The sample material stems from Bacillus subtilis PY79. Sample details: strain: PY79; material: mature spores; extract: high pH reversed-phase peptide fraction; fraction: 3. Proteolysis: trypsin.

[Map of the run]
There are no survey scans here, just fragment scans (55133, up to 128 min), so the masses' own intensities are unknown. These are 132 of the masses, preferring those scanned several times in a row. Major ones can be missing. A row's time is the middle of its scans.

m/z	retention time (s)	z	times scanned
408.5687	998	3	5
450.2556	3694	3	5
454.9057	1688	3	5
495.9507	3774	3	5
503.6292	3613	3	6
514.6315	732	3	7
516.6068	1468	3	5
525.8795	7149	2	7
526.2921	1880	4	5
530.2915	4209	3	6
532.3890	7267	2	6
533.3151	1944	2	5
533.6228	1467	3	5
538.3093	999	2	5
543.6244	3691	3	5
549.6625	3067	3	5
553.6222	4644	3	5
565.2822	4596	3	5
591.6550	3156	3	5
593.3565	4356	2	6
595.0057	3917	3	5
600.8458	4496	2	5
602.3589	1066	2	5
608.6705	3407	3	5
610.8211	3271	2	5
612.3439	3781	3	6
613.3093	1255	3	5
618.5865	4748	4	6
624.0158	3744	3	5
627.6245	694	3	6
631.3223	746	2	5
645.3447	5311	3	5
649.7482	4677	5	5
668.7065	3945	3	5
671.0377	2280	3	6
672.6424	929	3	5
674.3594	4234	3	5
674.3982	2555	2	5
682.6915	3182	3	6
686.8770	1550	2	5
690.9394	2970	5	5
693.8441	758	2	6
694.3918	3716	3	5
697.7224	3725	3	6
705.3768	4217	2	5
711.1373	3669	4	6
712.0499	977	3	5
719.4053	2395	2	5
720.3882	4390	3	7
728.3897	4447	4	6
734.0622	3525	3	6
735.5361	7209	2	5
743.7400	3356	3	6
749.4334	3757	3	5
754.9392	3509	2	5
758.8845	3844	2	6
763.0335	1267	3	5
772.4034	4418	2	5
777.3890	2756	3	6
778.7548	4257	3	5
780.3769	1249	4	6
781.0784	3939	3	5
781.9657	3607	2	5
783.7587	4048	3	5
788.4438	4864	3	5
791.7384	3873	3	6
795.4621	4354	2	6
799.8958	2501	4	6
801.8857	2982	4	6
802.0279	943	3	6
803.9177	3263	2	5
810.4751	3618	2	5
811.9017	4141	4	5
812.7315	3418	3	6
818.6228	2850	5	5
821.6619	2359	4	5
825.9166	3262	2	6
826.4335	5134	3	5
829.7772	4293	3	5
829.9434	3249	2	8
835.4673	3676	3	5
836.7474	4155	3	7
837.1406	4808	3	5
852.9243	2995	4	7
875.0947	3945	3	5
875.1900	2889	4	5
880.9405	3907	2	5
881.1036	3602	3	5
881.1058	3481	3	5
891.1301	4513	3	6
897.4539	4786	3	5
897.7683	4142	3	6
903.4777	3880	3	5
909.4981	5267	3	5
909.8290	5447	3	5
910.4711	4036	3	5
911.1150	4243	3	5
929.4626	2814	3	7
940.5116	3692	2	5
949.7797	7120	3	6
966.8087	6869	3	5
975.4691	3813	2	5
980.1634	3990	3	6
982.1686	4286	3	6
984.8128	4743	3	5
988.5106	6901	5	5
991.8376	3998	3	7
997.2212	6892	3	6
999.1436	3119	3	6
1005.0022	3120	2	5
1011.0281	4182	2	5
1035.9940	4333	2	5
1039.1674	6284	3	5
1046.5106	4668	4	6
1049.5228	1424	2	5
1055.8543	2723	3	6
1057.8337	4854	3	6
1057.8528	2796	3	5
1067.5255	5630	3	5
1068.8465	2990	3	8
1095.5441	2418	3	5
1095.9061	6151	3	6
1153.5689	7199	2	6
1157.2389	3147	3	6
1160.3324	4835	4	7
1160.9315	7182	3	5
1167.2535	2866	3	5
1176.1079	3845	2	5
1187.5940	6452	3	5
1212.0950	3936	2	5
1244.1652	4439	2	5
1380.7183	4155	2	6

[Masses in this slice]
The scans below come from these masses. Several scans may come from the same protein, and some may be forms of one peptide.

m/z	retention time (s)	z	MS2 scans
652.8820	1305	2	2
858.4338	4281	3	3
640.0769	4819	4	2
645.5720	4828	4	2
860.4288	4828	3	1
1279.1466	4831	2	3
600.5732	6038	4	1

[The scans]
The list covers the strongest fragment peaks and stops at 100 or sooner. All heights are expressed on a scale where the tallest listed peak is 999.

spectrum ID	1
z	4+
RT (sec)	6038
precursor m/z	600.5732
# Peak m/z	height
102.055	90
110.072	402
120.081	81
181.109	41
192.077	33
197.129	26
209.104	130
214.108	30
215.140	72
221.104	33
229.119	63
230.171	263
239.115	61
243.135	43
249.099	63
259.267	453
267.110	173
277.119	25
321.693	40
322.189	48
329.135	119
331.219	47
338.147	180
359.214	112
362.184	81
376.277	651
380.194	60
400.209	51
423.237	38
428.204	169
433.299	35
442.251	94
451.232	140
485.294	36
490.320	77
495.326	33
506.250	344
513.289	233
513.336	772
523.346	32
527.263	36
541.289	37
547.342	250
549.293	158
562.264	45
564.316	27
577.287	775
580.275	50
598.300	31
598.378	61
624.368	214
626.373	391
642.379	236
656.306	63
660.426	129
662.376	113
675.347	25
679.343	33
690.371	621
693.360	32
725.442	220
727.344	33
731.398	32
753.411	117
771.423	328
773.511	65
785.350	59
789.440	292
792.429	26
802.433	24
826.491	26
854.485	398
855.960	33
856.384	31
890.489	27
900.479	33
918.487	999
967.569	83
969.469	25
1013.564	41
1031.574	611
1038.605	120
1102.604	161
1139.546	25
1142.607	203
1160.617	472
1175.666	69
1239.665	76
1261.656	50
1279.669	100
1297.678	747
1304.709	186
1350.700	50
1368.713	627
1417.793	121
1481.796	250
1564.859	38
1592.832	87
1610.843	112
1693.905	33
Sequences that fit:
  [TMT6plex]-EM[Oxidation]ALVEIAHELFEEHK[TMT6plex] - 99%
Ion assignments: 102.055 (immonium E), 110.072 (immonium H), 120.081 (immonium F), 181.109 (int AH-CO), 209.104 (int AH), 215.140 (int EI-CO), 229.119 (int VE), 230.171 (intact tag), 239.115 (int HE-CO), 243.135 (int EI), 249.099 (int HE-H2O), 267.110 (int HE), 277.119 (int FE), 321.693 (y3 2+), 322.189 (int IAH), 331.219 (a1), 338.147 (int AHE), 359.214 (b1), 362.184 (int HEL-H2O), 376.277 (y1), 380.194 (int HEL), 442.251 (b2-CH4SO), 451.232 (y5-NH3 2+), 495.326 (y2-H2O), 506.250 (b2), 513.289 (b3-CH4SO), 513.336 (y2), 527.263 (int HELF), 549.293 (a3), 577.287 (b3), 624.368 (y3-H2O), 626.373 (b4-CH4SO), 642.379 (y3), 662.376 (a4), 690.371 (b4), 725.442 (b5-CH4SO), 753.411 (y4-H2O), 771.423 (y4), 789.440 (b5), 854.485 (b6-CH4SO), 890.489 (a6), 900.479 (b6-H2O), 918.487 (b6), 967.569 (b7-CH4SO), 1013.564 (b7-H2O), 1031.574 (b7), 1038.605 (b8-CH4SO), 1102.604 (b8), 1142.607 (y7-H2O), 1160.617 (y7), 1175.666 (b9-CH4SO), 1239.665 (b9), 1279.669 (y8-H2O), 1297.678 (y8), 1304.709 (b10-CH4SO), 1350.700 (b10-H2O), 1368.713 (b10), 1417.793 (b11-CH4SO), 1481.796 (b11), 1564.859 (b12-CH4SO), 1592.832 (y11-H2O), 1610.843 (y11), 1693.905 (b13-CH4SO)

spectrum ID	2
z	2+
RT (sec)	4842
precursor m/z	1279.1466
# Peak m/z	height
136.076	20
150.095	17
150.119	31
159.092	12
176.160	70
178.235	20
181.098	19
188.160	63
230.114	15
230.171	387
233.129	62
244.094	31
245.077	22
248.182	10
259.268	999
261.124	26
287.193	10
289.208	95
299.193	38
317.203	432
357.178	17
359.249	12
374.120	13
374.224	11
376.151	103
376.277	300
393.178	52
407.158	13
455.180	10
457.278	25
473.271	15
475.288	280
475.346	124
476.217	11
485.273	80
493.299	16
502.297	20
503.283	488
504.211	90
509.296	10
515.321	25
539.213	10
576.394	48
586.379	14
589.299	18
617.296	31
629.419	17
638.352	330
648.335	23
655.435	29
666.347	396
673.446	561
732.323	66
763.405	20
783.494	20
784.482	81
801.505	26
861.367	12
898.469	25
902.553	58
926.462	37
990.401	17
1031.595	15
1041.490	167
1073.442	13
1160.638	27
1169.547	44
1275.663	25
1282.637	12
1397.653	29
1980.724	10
Sequences that fit:
  [TMT6plex]-SWYPYDQLDEETQPTVK[TMT6plex] - 99%
Ion assignments: 136.076 (immonium Y), 159.092 (immonium W), 230.114 (int TQ), 230.171 (intact tag), 233.129 (int YP-CO), 244.094 (int DQ), 245.077 (int DE), 261.124 (int YP), 289.208 (a1), 317.203 (b1), 357.178 (int DQL), 359.249 (y1-NH3), 374.120 (int DEE), 376.151 (int PYD), 376.277 (y1), 407.158 (int YDQ), 475.288 (a2), 475.346 (y2), 485.273 (b2-H2O), 503.283 (b2), 504.211 (int PYDQ), 539.213 (int YPYD), 576.394 (y3), 617.296 (int PYDQL), 638.352 (a3), 648.335 (b3-H2O), 655.435 (y4-H2O), 666.347 (b3), 673.446 (y4), 732.323 (int PYDQLD), 763.405 (b4), 783.494 (y5-H2O), 784.482 (y5-NH3), 801.505 (y5), 898.469 (a5), 902.553 (y6), 926.462 (b5), 1031.595 (y7), 1041.490 (b6), 1160.638 (y8), 1169.547 (b7), 1275.663 (y9), 1282.637 (b8), 1397.653 (b9)

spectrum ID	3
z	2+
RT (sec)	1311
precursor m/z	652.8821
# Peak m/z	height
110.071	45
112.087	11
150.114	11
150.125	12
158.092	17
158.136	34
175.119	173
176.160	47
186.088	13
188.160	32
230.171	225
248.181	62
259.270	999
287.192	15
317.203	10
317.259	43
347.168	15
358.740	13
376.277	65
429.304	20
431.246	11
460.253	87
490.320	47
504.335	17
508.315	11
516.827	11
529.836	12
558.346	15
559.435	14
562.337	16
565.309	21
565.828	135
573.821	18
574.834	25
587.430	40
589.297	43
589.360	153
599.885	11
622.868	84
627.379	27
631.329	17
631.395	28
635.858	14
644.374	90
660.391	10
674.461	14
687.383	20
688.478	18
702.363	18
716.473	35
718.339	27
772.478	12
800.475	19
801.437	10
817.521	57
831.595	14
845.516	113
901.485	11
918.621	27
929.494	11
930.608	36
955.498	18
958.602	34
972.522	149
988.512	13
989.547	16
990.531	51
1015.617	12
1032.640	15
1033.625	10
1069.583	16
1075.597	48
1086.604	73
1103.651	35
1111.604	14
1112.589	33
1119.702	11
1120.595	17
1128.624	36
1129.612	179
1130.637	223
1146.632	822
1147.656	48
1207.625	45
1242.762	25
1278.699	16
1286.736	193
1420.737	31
Sequences that fit:
  [TMT6plex]-K[TMT6plex]EELGDR - 99%
Ion assignments: 112.087 (immonium R-NH3), 158.092 (y1-NH3), 175.119 (y1), 230.171 (intact tag), 347.168 (y3), 460.253 (y4), 508.315 (b5 2+), 559.435 (a1), 565.828 (b6 2+), 587.430 (b1), 589.297 (y5), 644.374 (precursor-NH3 2+), 688.478 (a2), 716.473 (b2), 718.339 (y6), 817.521 (a3), 845.516 (b3), 930.608 (a4), 958.602 (b4), 1015.617 (b5)
Probably mixed in: [TMT6plex]-GTNEAVQK[TMT6plex] [z=2] - 376.277 (y1), 504.335 (y2), 631.329 (b4), 702.363 (b5), 801.437 (b6), 929.494 (b7)

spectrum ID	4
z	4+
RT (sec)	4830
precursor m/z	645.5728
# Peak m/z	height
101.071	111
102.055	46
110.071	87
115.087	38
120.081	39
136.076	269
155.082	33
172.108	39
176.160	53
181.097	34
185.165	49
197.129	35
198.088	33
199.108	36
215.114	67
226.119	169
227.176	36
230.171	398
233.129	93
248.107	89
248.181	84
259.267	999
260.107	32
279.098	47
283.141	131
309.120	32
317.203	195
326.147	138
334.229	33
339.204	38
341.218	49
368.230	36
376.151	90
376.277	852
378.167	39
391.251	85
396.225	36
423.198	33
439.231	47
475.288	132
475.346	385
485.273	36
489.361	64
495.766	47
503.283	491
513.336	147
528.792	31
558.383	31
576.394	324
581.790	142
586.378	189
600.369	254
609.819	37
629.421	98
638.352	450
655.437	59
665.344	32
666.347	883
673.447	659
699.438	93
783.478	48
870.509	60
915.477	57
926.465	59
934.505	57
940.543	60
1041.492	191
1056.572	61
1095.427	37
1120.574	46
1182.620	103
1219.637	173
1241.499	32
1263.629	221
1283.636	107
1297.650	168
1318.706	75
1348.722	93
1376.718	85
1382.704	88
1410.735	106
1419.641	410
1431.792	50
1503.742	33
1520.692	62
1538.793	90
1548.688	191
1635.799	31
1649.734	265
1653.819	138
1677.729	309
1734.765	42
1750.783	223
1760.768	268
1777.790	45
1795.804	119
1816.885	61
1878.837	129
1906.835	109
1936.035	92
Compared with scan 2, the neutral mass is about 21.98 Da heavier. The peaks in common include scan 2's b2, b3, b5, b6, y1, y2, y3 and y4. Moved by the same mass: that scan's y8 to 1182.620, y9 to 1297.650.
Sequences that fit:
  [TMT6plex]-SWYPYDQLDEETQPTVK[TMT6plex], carrying a sodium ion in place of a proton (+21.982 Da) at an undetermined site - 90%
Ion assignments: 101.071 (immonium Q), 102.055 (immonium E), 136.076 (immonium Y), 181.097 (int PT-H2O), 199.108 (int PT), 226.119 (int QP), 230.171 (intact tag), 279.098 (int YD), 317.203 (b1), 376.151 (int PYD), 376.277 (y1), 475.288 (a2), 475.346 (y2), 485.273 (b2-H2O), 503.283 (b2), 558.383 (y3-H2O), 576.394 (y3), 638.352 (a3), 655.437 (y4-H2O), 666.347 (b3), 673.447 (y4), 926.465 (b5), 1041.492 (b6), 1182.620 (y8), 1297.650 (y9), 1410.735 (y10), 1520.692 (a10), 1538.793 (y11), 1548.688 (b10), 1635.799 (y12-H2O), 1649.734 (a11), 1653.819 (y12), 1677.729 (b11), 1760.768 (b12-H2O), 1816.885 (y13), 1878.837 (a13), 1906.835 (b13)

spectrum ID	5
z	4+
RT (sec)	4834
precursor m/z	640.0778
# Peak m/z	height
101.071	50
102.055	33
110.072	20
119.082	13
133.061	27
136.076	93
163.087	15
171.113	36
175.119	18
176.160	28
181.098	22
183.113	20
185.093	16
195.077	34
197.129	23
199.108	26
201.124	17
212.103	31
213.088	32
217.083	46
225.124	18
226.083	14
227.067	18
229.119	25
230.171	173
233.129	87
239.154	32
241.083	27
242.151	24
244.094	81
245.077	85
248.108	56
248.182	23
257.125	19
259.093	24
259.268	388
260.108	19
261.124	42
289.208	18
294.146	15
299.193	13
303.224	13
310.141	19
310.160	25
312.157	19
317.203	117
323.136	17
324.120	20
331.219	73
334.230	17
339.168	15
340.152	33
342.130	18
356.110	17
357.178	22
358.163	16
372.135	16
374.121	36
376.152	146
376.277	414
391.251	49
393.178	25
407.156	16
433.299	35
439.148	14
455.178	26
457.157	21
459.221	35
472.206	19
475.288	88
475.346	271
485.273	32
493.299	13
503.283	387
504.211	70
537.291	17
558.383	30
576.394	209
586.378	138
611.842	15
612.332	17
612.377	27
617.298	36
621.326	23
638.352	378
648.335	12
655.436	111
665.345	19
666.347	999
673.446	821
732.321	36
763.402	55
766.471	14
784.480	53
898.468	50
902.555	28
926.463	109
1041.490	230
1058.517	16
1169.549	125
Same neutral mass as scan 2, in a different charge state and at about the same time. Shared peaks include that scan's b5, b6, b7, y1, y2, y3, y4 and y6.
Sequences that fit:
  [TMT6plex]-SWYPYDQLDEETQPTVK[TMT6plex] - 99%
Ion assignments: 101.071 (immonium Q), 102.055 (immonium E), 136.076 (immonium Y), 171.113 (int PT-CO), 181.098 (int PT-H2O), 183.113 (int TV-H2O), 199.108 (int PT), 201.124 (int TV), 217.083 (int DE-CO), 227.067 (int DE-H2O), 229.119 (int LD), 230.171 (intact tag), 233.129 (int YP-CO), 241.083 (int EE-H2O), 242.151 (int QL), 244.094 (int DQ), 245.077 (int DE), 259.093 (int EE), 261.124 (int YP), 289.208 (a1), 317.203 (b1), 340.152 (int LDE-H2O), 356.110 (int DEE-H2O), 357.178 (int DQL), 358.163 (int LDE), 374.121 (int DEE), 376.152 (int PYD), 376.277 (y1), 407.156 (int YDQ), 472.206 (int DQLD), 475.288 (a2), 475.346 (y2), 485.273 (b2-H2O), 503.283 (b2), 504.211 (int PYDQ), 558.383 (y3-H2O), 576.394 (y3), 617.298 (int PYDQL), 638.352 (a3), 648.335 (b3-H2O), 655.436 (y4-H2O), 666.347 (b3), 673.446 (y4), 732.321 (int PYDQLD), 763.402 (b4), 784.480 (y5-NH3), 898.468 (a5), 902.555 (y6), 926.463 (b5), 1041.490 (b6), 1169.549 (b7)

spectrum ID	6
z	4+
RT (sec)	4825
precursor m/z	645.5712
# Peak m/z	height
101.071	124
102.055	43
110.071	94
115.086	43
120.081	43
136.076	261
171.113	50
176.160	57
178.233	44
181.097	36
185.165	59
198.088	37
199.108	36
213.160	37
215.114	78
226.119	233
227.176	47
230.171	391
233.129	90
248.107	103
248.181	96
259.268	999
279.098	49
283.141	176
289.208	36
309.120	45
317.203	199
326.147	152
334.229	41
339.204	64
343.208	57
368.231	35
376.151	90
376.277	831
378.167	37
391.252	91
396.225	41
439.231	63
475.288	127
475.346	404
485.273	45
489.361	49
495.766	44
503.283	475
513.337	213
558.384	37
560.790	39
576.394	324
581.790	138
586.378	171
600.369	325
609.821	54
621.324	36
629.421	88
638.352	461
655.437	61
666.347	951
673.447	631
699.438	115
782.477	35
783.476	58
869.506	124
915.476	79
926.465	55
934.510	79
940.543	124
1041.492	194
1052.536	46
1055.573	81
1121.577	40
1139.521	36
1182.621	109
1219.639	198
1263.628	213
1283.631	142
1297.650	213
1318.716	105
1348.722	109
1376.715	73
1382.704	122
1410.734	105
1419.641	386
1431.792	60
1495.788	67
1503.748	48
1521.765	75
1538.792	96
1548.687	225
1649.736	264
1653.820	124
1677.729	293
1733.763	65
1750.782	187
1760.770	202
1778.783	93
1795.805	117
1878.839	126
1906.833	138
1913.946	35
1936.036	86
Same precursor as scan 4 and at about the same time. A modification may sit on another residue here, which would move the fragments between the two sites. Recurring here: that scan's y1, y2, y3, y4, y9, y10, y11 and y12.
Sequences that fit:
  [TMT6plex]-SWYPYDQLDEETQPTVK[TMT6plex] and a sodium ion in place of a proton (+21.982 Da), position not fixed by the fragments - 90%
Ion assignments: 101.071 (immonium Q), 102.055 (immonium E), 136.076 (immonium Y), 171.113 (int PT-CO), 181.097 (int PT-H2O), 199.108 (int PT), 226.119 (int QP), 230.171 (intact tag), 279.098 (int YD), 289.208 (a1), 317.203 (b1), 376.151 (int PYD), 376.277 (y1), 475.288 (a2), 475.346 (y2), 485.273 (b2-H2O), 503.283 (b2), 558.384 (y3-H2O), 576.394 (y3), 638.352 (a3), 655.437 (y4-H2O), 666.347 (b3), 673.447 (y4), 926.465 (b5), 1041.492 (b6), 1297.650 (y9), 1410.734 (y10), 1419.641 (b9), 1521.765 (y11-NH3), 1538.792 (y11), 1548.687 (b10), 1649.736 (a11), 1653.820 (y12), 1677.729 (b11), 1750.782 (a12), 1760.770 (b12-H2O), 1778.783 (b12), 1878.839 (a13), 1906.833 (b13), 1913.946 (y14)

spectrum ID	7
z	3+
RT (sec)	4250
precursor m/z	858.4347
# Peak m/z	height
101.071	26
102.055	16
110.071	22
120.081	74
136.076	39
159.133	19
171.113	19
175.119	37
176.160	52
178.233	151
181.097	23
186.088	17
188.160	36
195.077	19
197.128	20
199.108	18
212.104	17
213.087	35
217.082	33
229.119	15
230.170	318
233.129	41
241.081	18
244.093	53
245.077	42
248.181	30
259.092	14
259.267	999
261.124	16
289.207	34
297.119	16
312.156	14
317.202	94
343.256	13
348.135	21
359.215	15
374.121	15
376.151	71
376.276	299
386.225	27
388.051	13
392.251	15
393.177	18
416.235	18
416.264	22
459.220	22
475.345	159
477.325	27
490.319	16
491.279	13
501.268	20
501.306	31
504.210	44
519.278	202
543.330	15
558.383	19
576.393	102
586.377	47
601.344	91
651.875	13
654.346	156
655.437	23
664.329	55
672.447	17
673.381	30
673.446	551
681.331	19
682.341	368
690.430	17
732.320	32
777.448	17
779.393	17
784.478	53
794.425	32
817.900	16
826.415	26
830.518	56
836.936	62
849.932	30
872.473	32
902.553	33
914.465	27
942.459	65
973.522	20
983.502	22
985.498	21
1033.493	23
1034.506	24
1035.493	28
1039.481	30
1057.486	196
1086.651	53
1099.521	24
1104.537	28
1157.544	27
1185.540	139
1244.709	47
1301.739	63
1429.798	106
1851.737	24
Relative to scan 5, the neutral mass is about 16.00 Da heavier. Shared peaks include that scan's b1, y1, y2, y3, y4 and y6. Shifted by that mass: that scan's b2 to 519.278, b3 to 682.341, b4 to 779.393, b5 to 942.459, b6 to 1057.486.
Sequences that fit:
  [TMT6plex]-SW[Oxidation]YPYDQLDEETQPTVK[TMT6plex] - 90%
Ion assignments: 101.071 (immonium Q), 102.055 (immonium E), 136.076 (immonium Y), 171.113 (int PT-CO), 181.097 (int PT-H2O), 199.108 (int PT), 217.082 (int DE-CO), 229.119 (int LD), 230.170 (intact tag), 233.129 (int YP-CO), 241.081 (int EE-H2O), 244.093 (int DQ), 245.077 (int DE), 259.092 (int EE), 261.124 (int YP), 289.207 (a1), 317.202 (b1), 374.121 (int DEE), 376.151 (int PYD), 376.276 (y1), 392.251 (y5-H2O 2+), 475.345 (y2), 491.279 (a2), 501.268 (b2-H2O), 504.210 (int PYDQ), 519.278 (b2), 558.383 (y3-H2O), 576.393 (y3), 654.346 (a3), 655.437 (y4-H2O), 664.329 (b3-H2O), 673.446 (y4), 682.341 (b3), 732.320 (int PYDQLD), 779.393 (b4), 784.478 (y5-NH3), 902.553 (y6), 914.465 (a5), 942.459 (b5), 1039.481 (b6-H2O), 1057.486 (b6), 1157.544 (a7), 1185.540 (b7)

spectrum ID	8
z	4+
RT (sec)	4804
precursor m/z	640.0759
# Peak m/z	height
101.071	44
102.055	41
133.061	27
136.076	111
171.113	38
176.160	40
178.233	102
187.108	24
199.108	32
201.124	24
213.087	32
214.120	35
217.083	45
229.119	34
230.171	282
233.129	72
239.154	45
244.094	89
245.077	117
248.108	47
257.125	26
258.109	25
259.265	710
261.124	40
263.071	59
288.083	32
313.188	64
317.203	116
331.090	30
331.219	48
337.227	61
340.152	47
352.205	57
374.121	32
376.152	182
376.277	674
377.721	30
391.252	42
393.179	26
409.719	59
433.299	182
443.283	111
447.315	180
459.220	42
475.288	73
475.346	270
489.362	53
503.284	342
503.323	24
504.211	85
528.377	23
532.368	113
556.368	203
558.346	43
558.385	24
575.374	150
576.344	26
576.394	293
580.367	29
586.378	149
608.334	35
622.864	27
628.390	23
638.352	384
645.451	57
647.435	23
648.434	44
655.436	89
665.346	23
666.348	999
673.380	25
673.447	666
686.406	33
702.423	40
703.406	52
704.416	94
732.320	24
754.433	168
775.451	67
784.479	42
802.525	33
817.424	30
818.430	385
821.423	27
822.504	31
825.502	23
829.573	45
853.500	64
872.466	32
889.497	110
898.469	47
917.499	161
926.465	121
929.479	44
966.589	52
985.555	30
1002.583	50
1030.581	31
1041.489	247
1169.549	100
The same neutral mass as scan 2, in a different charge state. Recurring here: scan 2's b3, b5, b6, b7, y1, y2, y3 and y4.
Sequences that fit:
  [TMT6plex]-SWYPYDQLDEETQPTVK[TMT6plex] - 99%
Ion assignments: 101.071 (immonium Q), 102.055 (immonium E), 136.076 (immonium Y), 171.113 (int PT-CO), 199.108 (int PT), 201.124 (int TV), 217.083 (int DE-CO), 229.119 (int LD), 230.171 (intact tag), 233.129 (int YP-CO), 244.094 (int DQ), 245.077 (int DE), 261.124 (int YP), 317.203 (b1), 337.227 (y4 2+), 374.121 (int DEE), 376.152 (int PYD), 376.277 (y1), 475.288 (a2), 475.346 (y2), 503.284 (b2), 504.211 (int PYDQ), 558.385 (y3-H2O), 576.394 (y3), 638.352 (a3), 655.436 (y4-H2O), 666.348 (b3), 673.447 (y4), 732.320 (int PYDQLD), 784.479 (y5-NH3), 898.469 (a5), 926.465 (b5), 1041.489 (b6), 1169.549 (b7)
Probably mixed in: [TMT6plex]-GGVIM[Oxidation]DVINAEQAK[TMT6plex] [z=3] - 443.283 (b3), 447.315 (y2), 556.368 (b4), 575.374 (y3), 703.406 (b5), 704.416 (y4), 775.451 (y5), 818.430 (b6), 889.497 (y6), 917.499 (b7), 1002.583 (y7), 1030.581 (b8)

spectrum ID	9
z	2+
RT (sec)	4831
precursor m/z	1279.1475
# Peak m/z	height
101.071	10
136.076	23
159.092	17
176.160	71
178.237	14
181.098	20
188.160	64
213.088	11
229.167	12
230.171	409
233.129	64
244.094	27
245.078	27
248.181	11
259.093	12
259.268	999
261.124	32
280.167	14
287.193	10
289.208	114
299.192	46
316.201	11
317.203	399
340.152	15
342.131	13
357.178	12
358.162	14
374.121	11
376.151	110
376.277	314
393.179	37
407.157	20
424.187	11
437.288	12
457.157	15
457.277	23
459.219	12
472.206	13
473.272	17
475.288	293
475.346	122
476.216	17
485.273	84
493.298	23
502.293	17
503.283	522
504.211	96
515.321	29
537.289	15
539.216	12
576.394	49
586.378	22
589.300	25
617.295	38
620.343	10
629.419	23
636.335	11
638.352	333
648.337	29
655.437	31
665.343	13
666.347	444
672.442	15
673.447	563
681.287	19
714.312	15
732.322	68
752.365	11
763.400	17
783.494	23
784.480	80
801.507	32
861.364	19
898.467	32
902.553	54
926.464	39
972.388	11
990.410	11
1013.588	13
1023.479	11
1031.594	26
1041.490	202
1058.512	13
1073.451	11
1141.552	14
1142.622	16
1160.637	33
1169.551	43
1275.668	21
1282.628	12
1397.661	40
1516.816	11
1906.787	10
The same neutral mass as scan 5, at another charge and at about the same time. Shared peaks include that scan's b5, b6, b7, y1, y2, y3, y4 and y6.
Sequences that fit:
  [TMT6plex]-SWYPYDQLDEETQPTVK[TMT6plex] - 99%
Ion assignments: 101.071 (immonium Q), 136.076 (immonium Y), 159.092 (immonium W), 230.171 (intact tag), 233.129 (int YP-CO), 244.094 (int DQ), 245.078 (int DE), 259.093 (int EE), 261.124 (int YP), 289.208 (a1), 317.203 (b1), 340.152 (int LDE-H2O), 357.178 (int DQL), 358.162 (int LDE), 374.121 (int DEE), 376.151 (int PYD), 376.277 (y1), 407.157 (int YDQ), 424.187 (int YPY), 472.206 (int DQLD), 475.288 (a2), 475.346 (y2), 485.273 (b2-H2O), 503.283 (b2), 504.211 (int PYDQ), 539.216 (int YPYD), 576.394 (y3), 617.295 (int PYDQL), 638.352 (a3), 648.337 (b3-H2O), 655.437 (y4-H2O), 666.347 (b3), 673.447 (y4), 732.322 (int PYDQLD), 763.400 (b4), 783.494 (y5-H2O), 784.480 (y5-NH3), 801.507 (y5), 898.467 (a5), 902.553 (y6), 926.464 (b5), 1013.588 (y7-H2O), 1023.479 (b6-H2O), 1031.594 (y7), 1041.490 (b6), 1141.552 (a7), 1142.622 (y8-H2O), 1160.637 (y8), 1169.551 (b7), 1275.668 (y9), 1282.628 (b8), 1397.661 (b9), 1516.816 (y11)

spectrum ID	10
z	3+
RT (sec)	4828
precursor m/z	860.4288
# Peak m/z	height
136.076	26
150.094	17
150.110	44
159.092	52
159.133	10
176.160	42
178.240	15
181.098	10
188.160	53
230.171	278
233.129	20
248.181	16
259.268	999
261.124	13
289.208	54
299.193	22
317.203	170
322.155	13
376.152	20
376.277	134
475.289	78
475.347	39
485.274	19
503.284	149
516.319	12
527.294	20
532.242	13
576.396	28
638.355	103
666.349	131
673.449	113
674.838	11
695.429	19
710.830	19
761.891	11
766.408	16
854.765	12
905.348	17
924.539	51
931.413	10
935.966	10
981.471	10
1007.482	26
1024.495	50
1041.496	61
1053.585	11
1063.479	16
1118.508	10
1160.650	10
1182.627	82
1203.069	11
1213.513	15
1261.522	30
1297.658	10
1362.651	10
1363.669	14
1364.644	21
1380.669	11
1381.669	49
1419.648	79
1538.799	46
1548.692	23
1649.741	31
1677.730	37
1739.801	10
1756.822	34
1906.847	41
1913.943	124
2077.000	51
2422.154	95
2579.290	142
The same neutral mass as scan 4, at another charge and at about the same time. A modification may sit on another residue here, which would move the fragments between the two sites. Shared peaks include that scan's b13, y1, y2, y3, y4, y8, y9 and y11.
Sequences that fit:
  [TMT6plex]-SWYPYDQLDEETQPTVK[TMT6plex] and a sodium ion in place of a proton (+21.982 Da), position not fixed by the fragments - 90%
Ion assignments: 136.076 (immonium Y), 159.092 (immonium W), 230.171 (intact tag), 289.208 (a1), 317.203 (b1), 376.152 (int PYD), 376.277 (y1), 475.289 (a2), 475.347 (y2), 485.274 (b2-H2O), 503.284 (b2), 527.294 (y7 2+), 576.396 (y3), 638.355 (a3), 666.349 (b3), 673.449 (y4), 854.765 (precursor-NH3 3+), 1041.496 (b6), 1053.585 (y7), 1182.627 (y8), 1297.658 (y9), 1538.799 (y11), 1649.741 (a11), 1677.730 (b11), 1906.847 (b13), 1913.943 (y14), 2077.000 (y15), 2579.290 (precursor)

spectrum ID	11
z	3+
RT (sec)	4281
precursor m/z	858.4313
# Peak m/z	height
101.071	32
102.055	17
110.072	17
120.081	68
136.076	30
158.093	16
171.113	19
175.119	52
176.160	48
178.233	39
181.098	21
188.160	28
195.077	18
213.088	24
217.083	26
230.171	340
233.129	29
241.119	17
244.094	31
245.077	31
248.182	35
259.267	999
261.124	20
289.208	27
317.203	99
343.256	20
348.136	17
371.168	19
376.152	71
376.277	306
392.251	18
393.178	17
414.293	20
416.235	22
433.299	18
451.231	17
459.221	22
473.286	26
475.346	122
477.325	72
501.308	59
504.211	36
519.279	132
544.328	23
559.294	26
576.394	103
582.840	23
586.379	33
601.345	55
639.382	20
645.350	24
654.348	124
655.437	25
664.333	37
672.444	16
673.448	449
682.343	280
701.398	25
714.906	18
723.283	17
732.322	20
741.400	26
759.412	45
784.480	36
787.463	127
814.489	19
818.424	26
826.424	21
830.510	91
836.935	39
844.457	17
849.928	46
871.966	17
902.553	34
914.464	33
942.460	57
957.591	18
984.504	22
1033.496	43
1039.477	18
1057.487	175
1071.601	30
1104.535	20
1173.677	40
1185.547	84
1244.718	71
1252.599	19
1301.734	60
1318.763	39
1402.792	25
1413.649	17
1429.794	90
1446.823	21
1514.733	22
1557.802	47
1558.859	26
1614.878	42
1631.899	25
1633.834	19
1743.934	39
The same precursor as scan 7. Shared peaks include that scan's b5, b6, b7, y1, y2, y3, y4 and y6.
Sequences that fit:
  [TMT6plex]-SW[Oxidation]YPYDQLDEETQPTVK[TMT6plex] - 90%
Ion assignments: 101.071 (immonium Q), 102.055 (immonium E), 136.076 (immonium Y), 230.171 (intact tag), 289.208 (a1), 317.203 (b1), 376.152 (int PYD), 376.277 (y1), 392.251 (y5-H2O 2+), 475.346 (y2), 504.211 (int PYDQ), 519.279 (b2), 576.394 (y3), 654.348 (a3), 655.437 (y4-H2O), 664.333 (b3-H2O), 673.448 (y4), 682.343 (b3), 732.322 (int PYDQLD), 784.480 (y5-NH3), 902.553 (y6), 914.464 (a5), 942.460 (b5), 1039.477 (b6-H2O), 1057.487 (b6), 1185.547 (b7), 1413.649 (b9)

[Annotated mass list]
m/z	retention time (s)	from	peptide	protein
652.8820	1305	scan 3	[TMT6plex]-K[TMT6plex]EELGDR	rpoE
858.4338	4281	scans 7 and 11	[TMT6plex]-SW[Oxidation]YPYDQLDEETQPTVK[TMT6plex]	rpoE
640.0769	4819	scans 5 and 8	[TMT6plex]-SWYPYDQLDEETQPTVK[TMT6plex]	rpoE
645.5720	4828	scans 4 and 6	[TMT6plex]-SWYPYDQLDEETQPTVK[TMT6plex] plus a sodium ion in place of a proton (+21.982 Da), site not determined	rpoE
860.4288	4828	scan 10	[TMT6plex]-SWYPYDQLDEETQPTVK[TMT6plex] plus a sodium ion in place of a proton (+21.982 Da), site not determined	rpoE
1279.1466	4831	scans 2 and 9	[TMT6plex]-SWYPYDQLDEETQPTVK[TMT6plex]	rpoE
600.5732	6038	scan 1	[TMT6plex]-EM[Oxidation]ALVEIAHELFEEHK[TMT6plex]	rpoE

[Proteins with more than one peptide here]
- Scans 1, 2, 3, 4, 5, 6, 7, 8, 9, 10 and 11: 3 peptides of DNA-directed RNA polymerase subunit delta (rpoE, P12464). These scans cover residues 13-28, 48-54 and 80-96 of its 173 residues.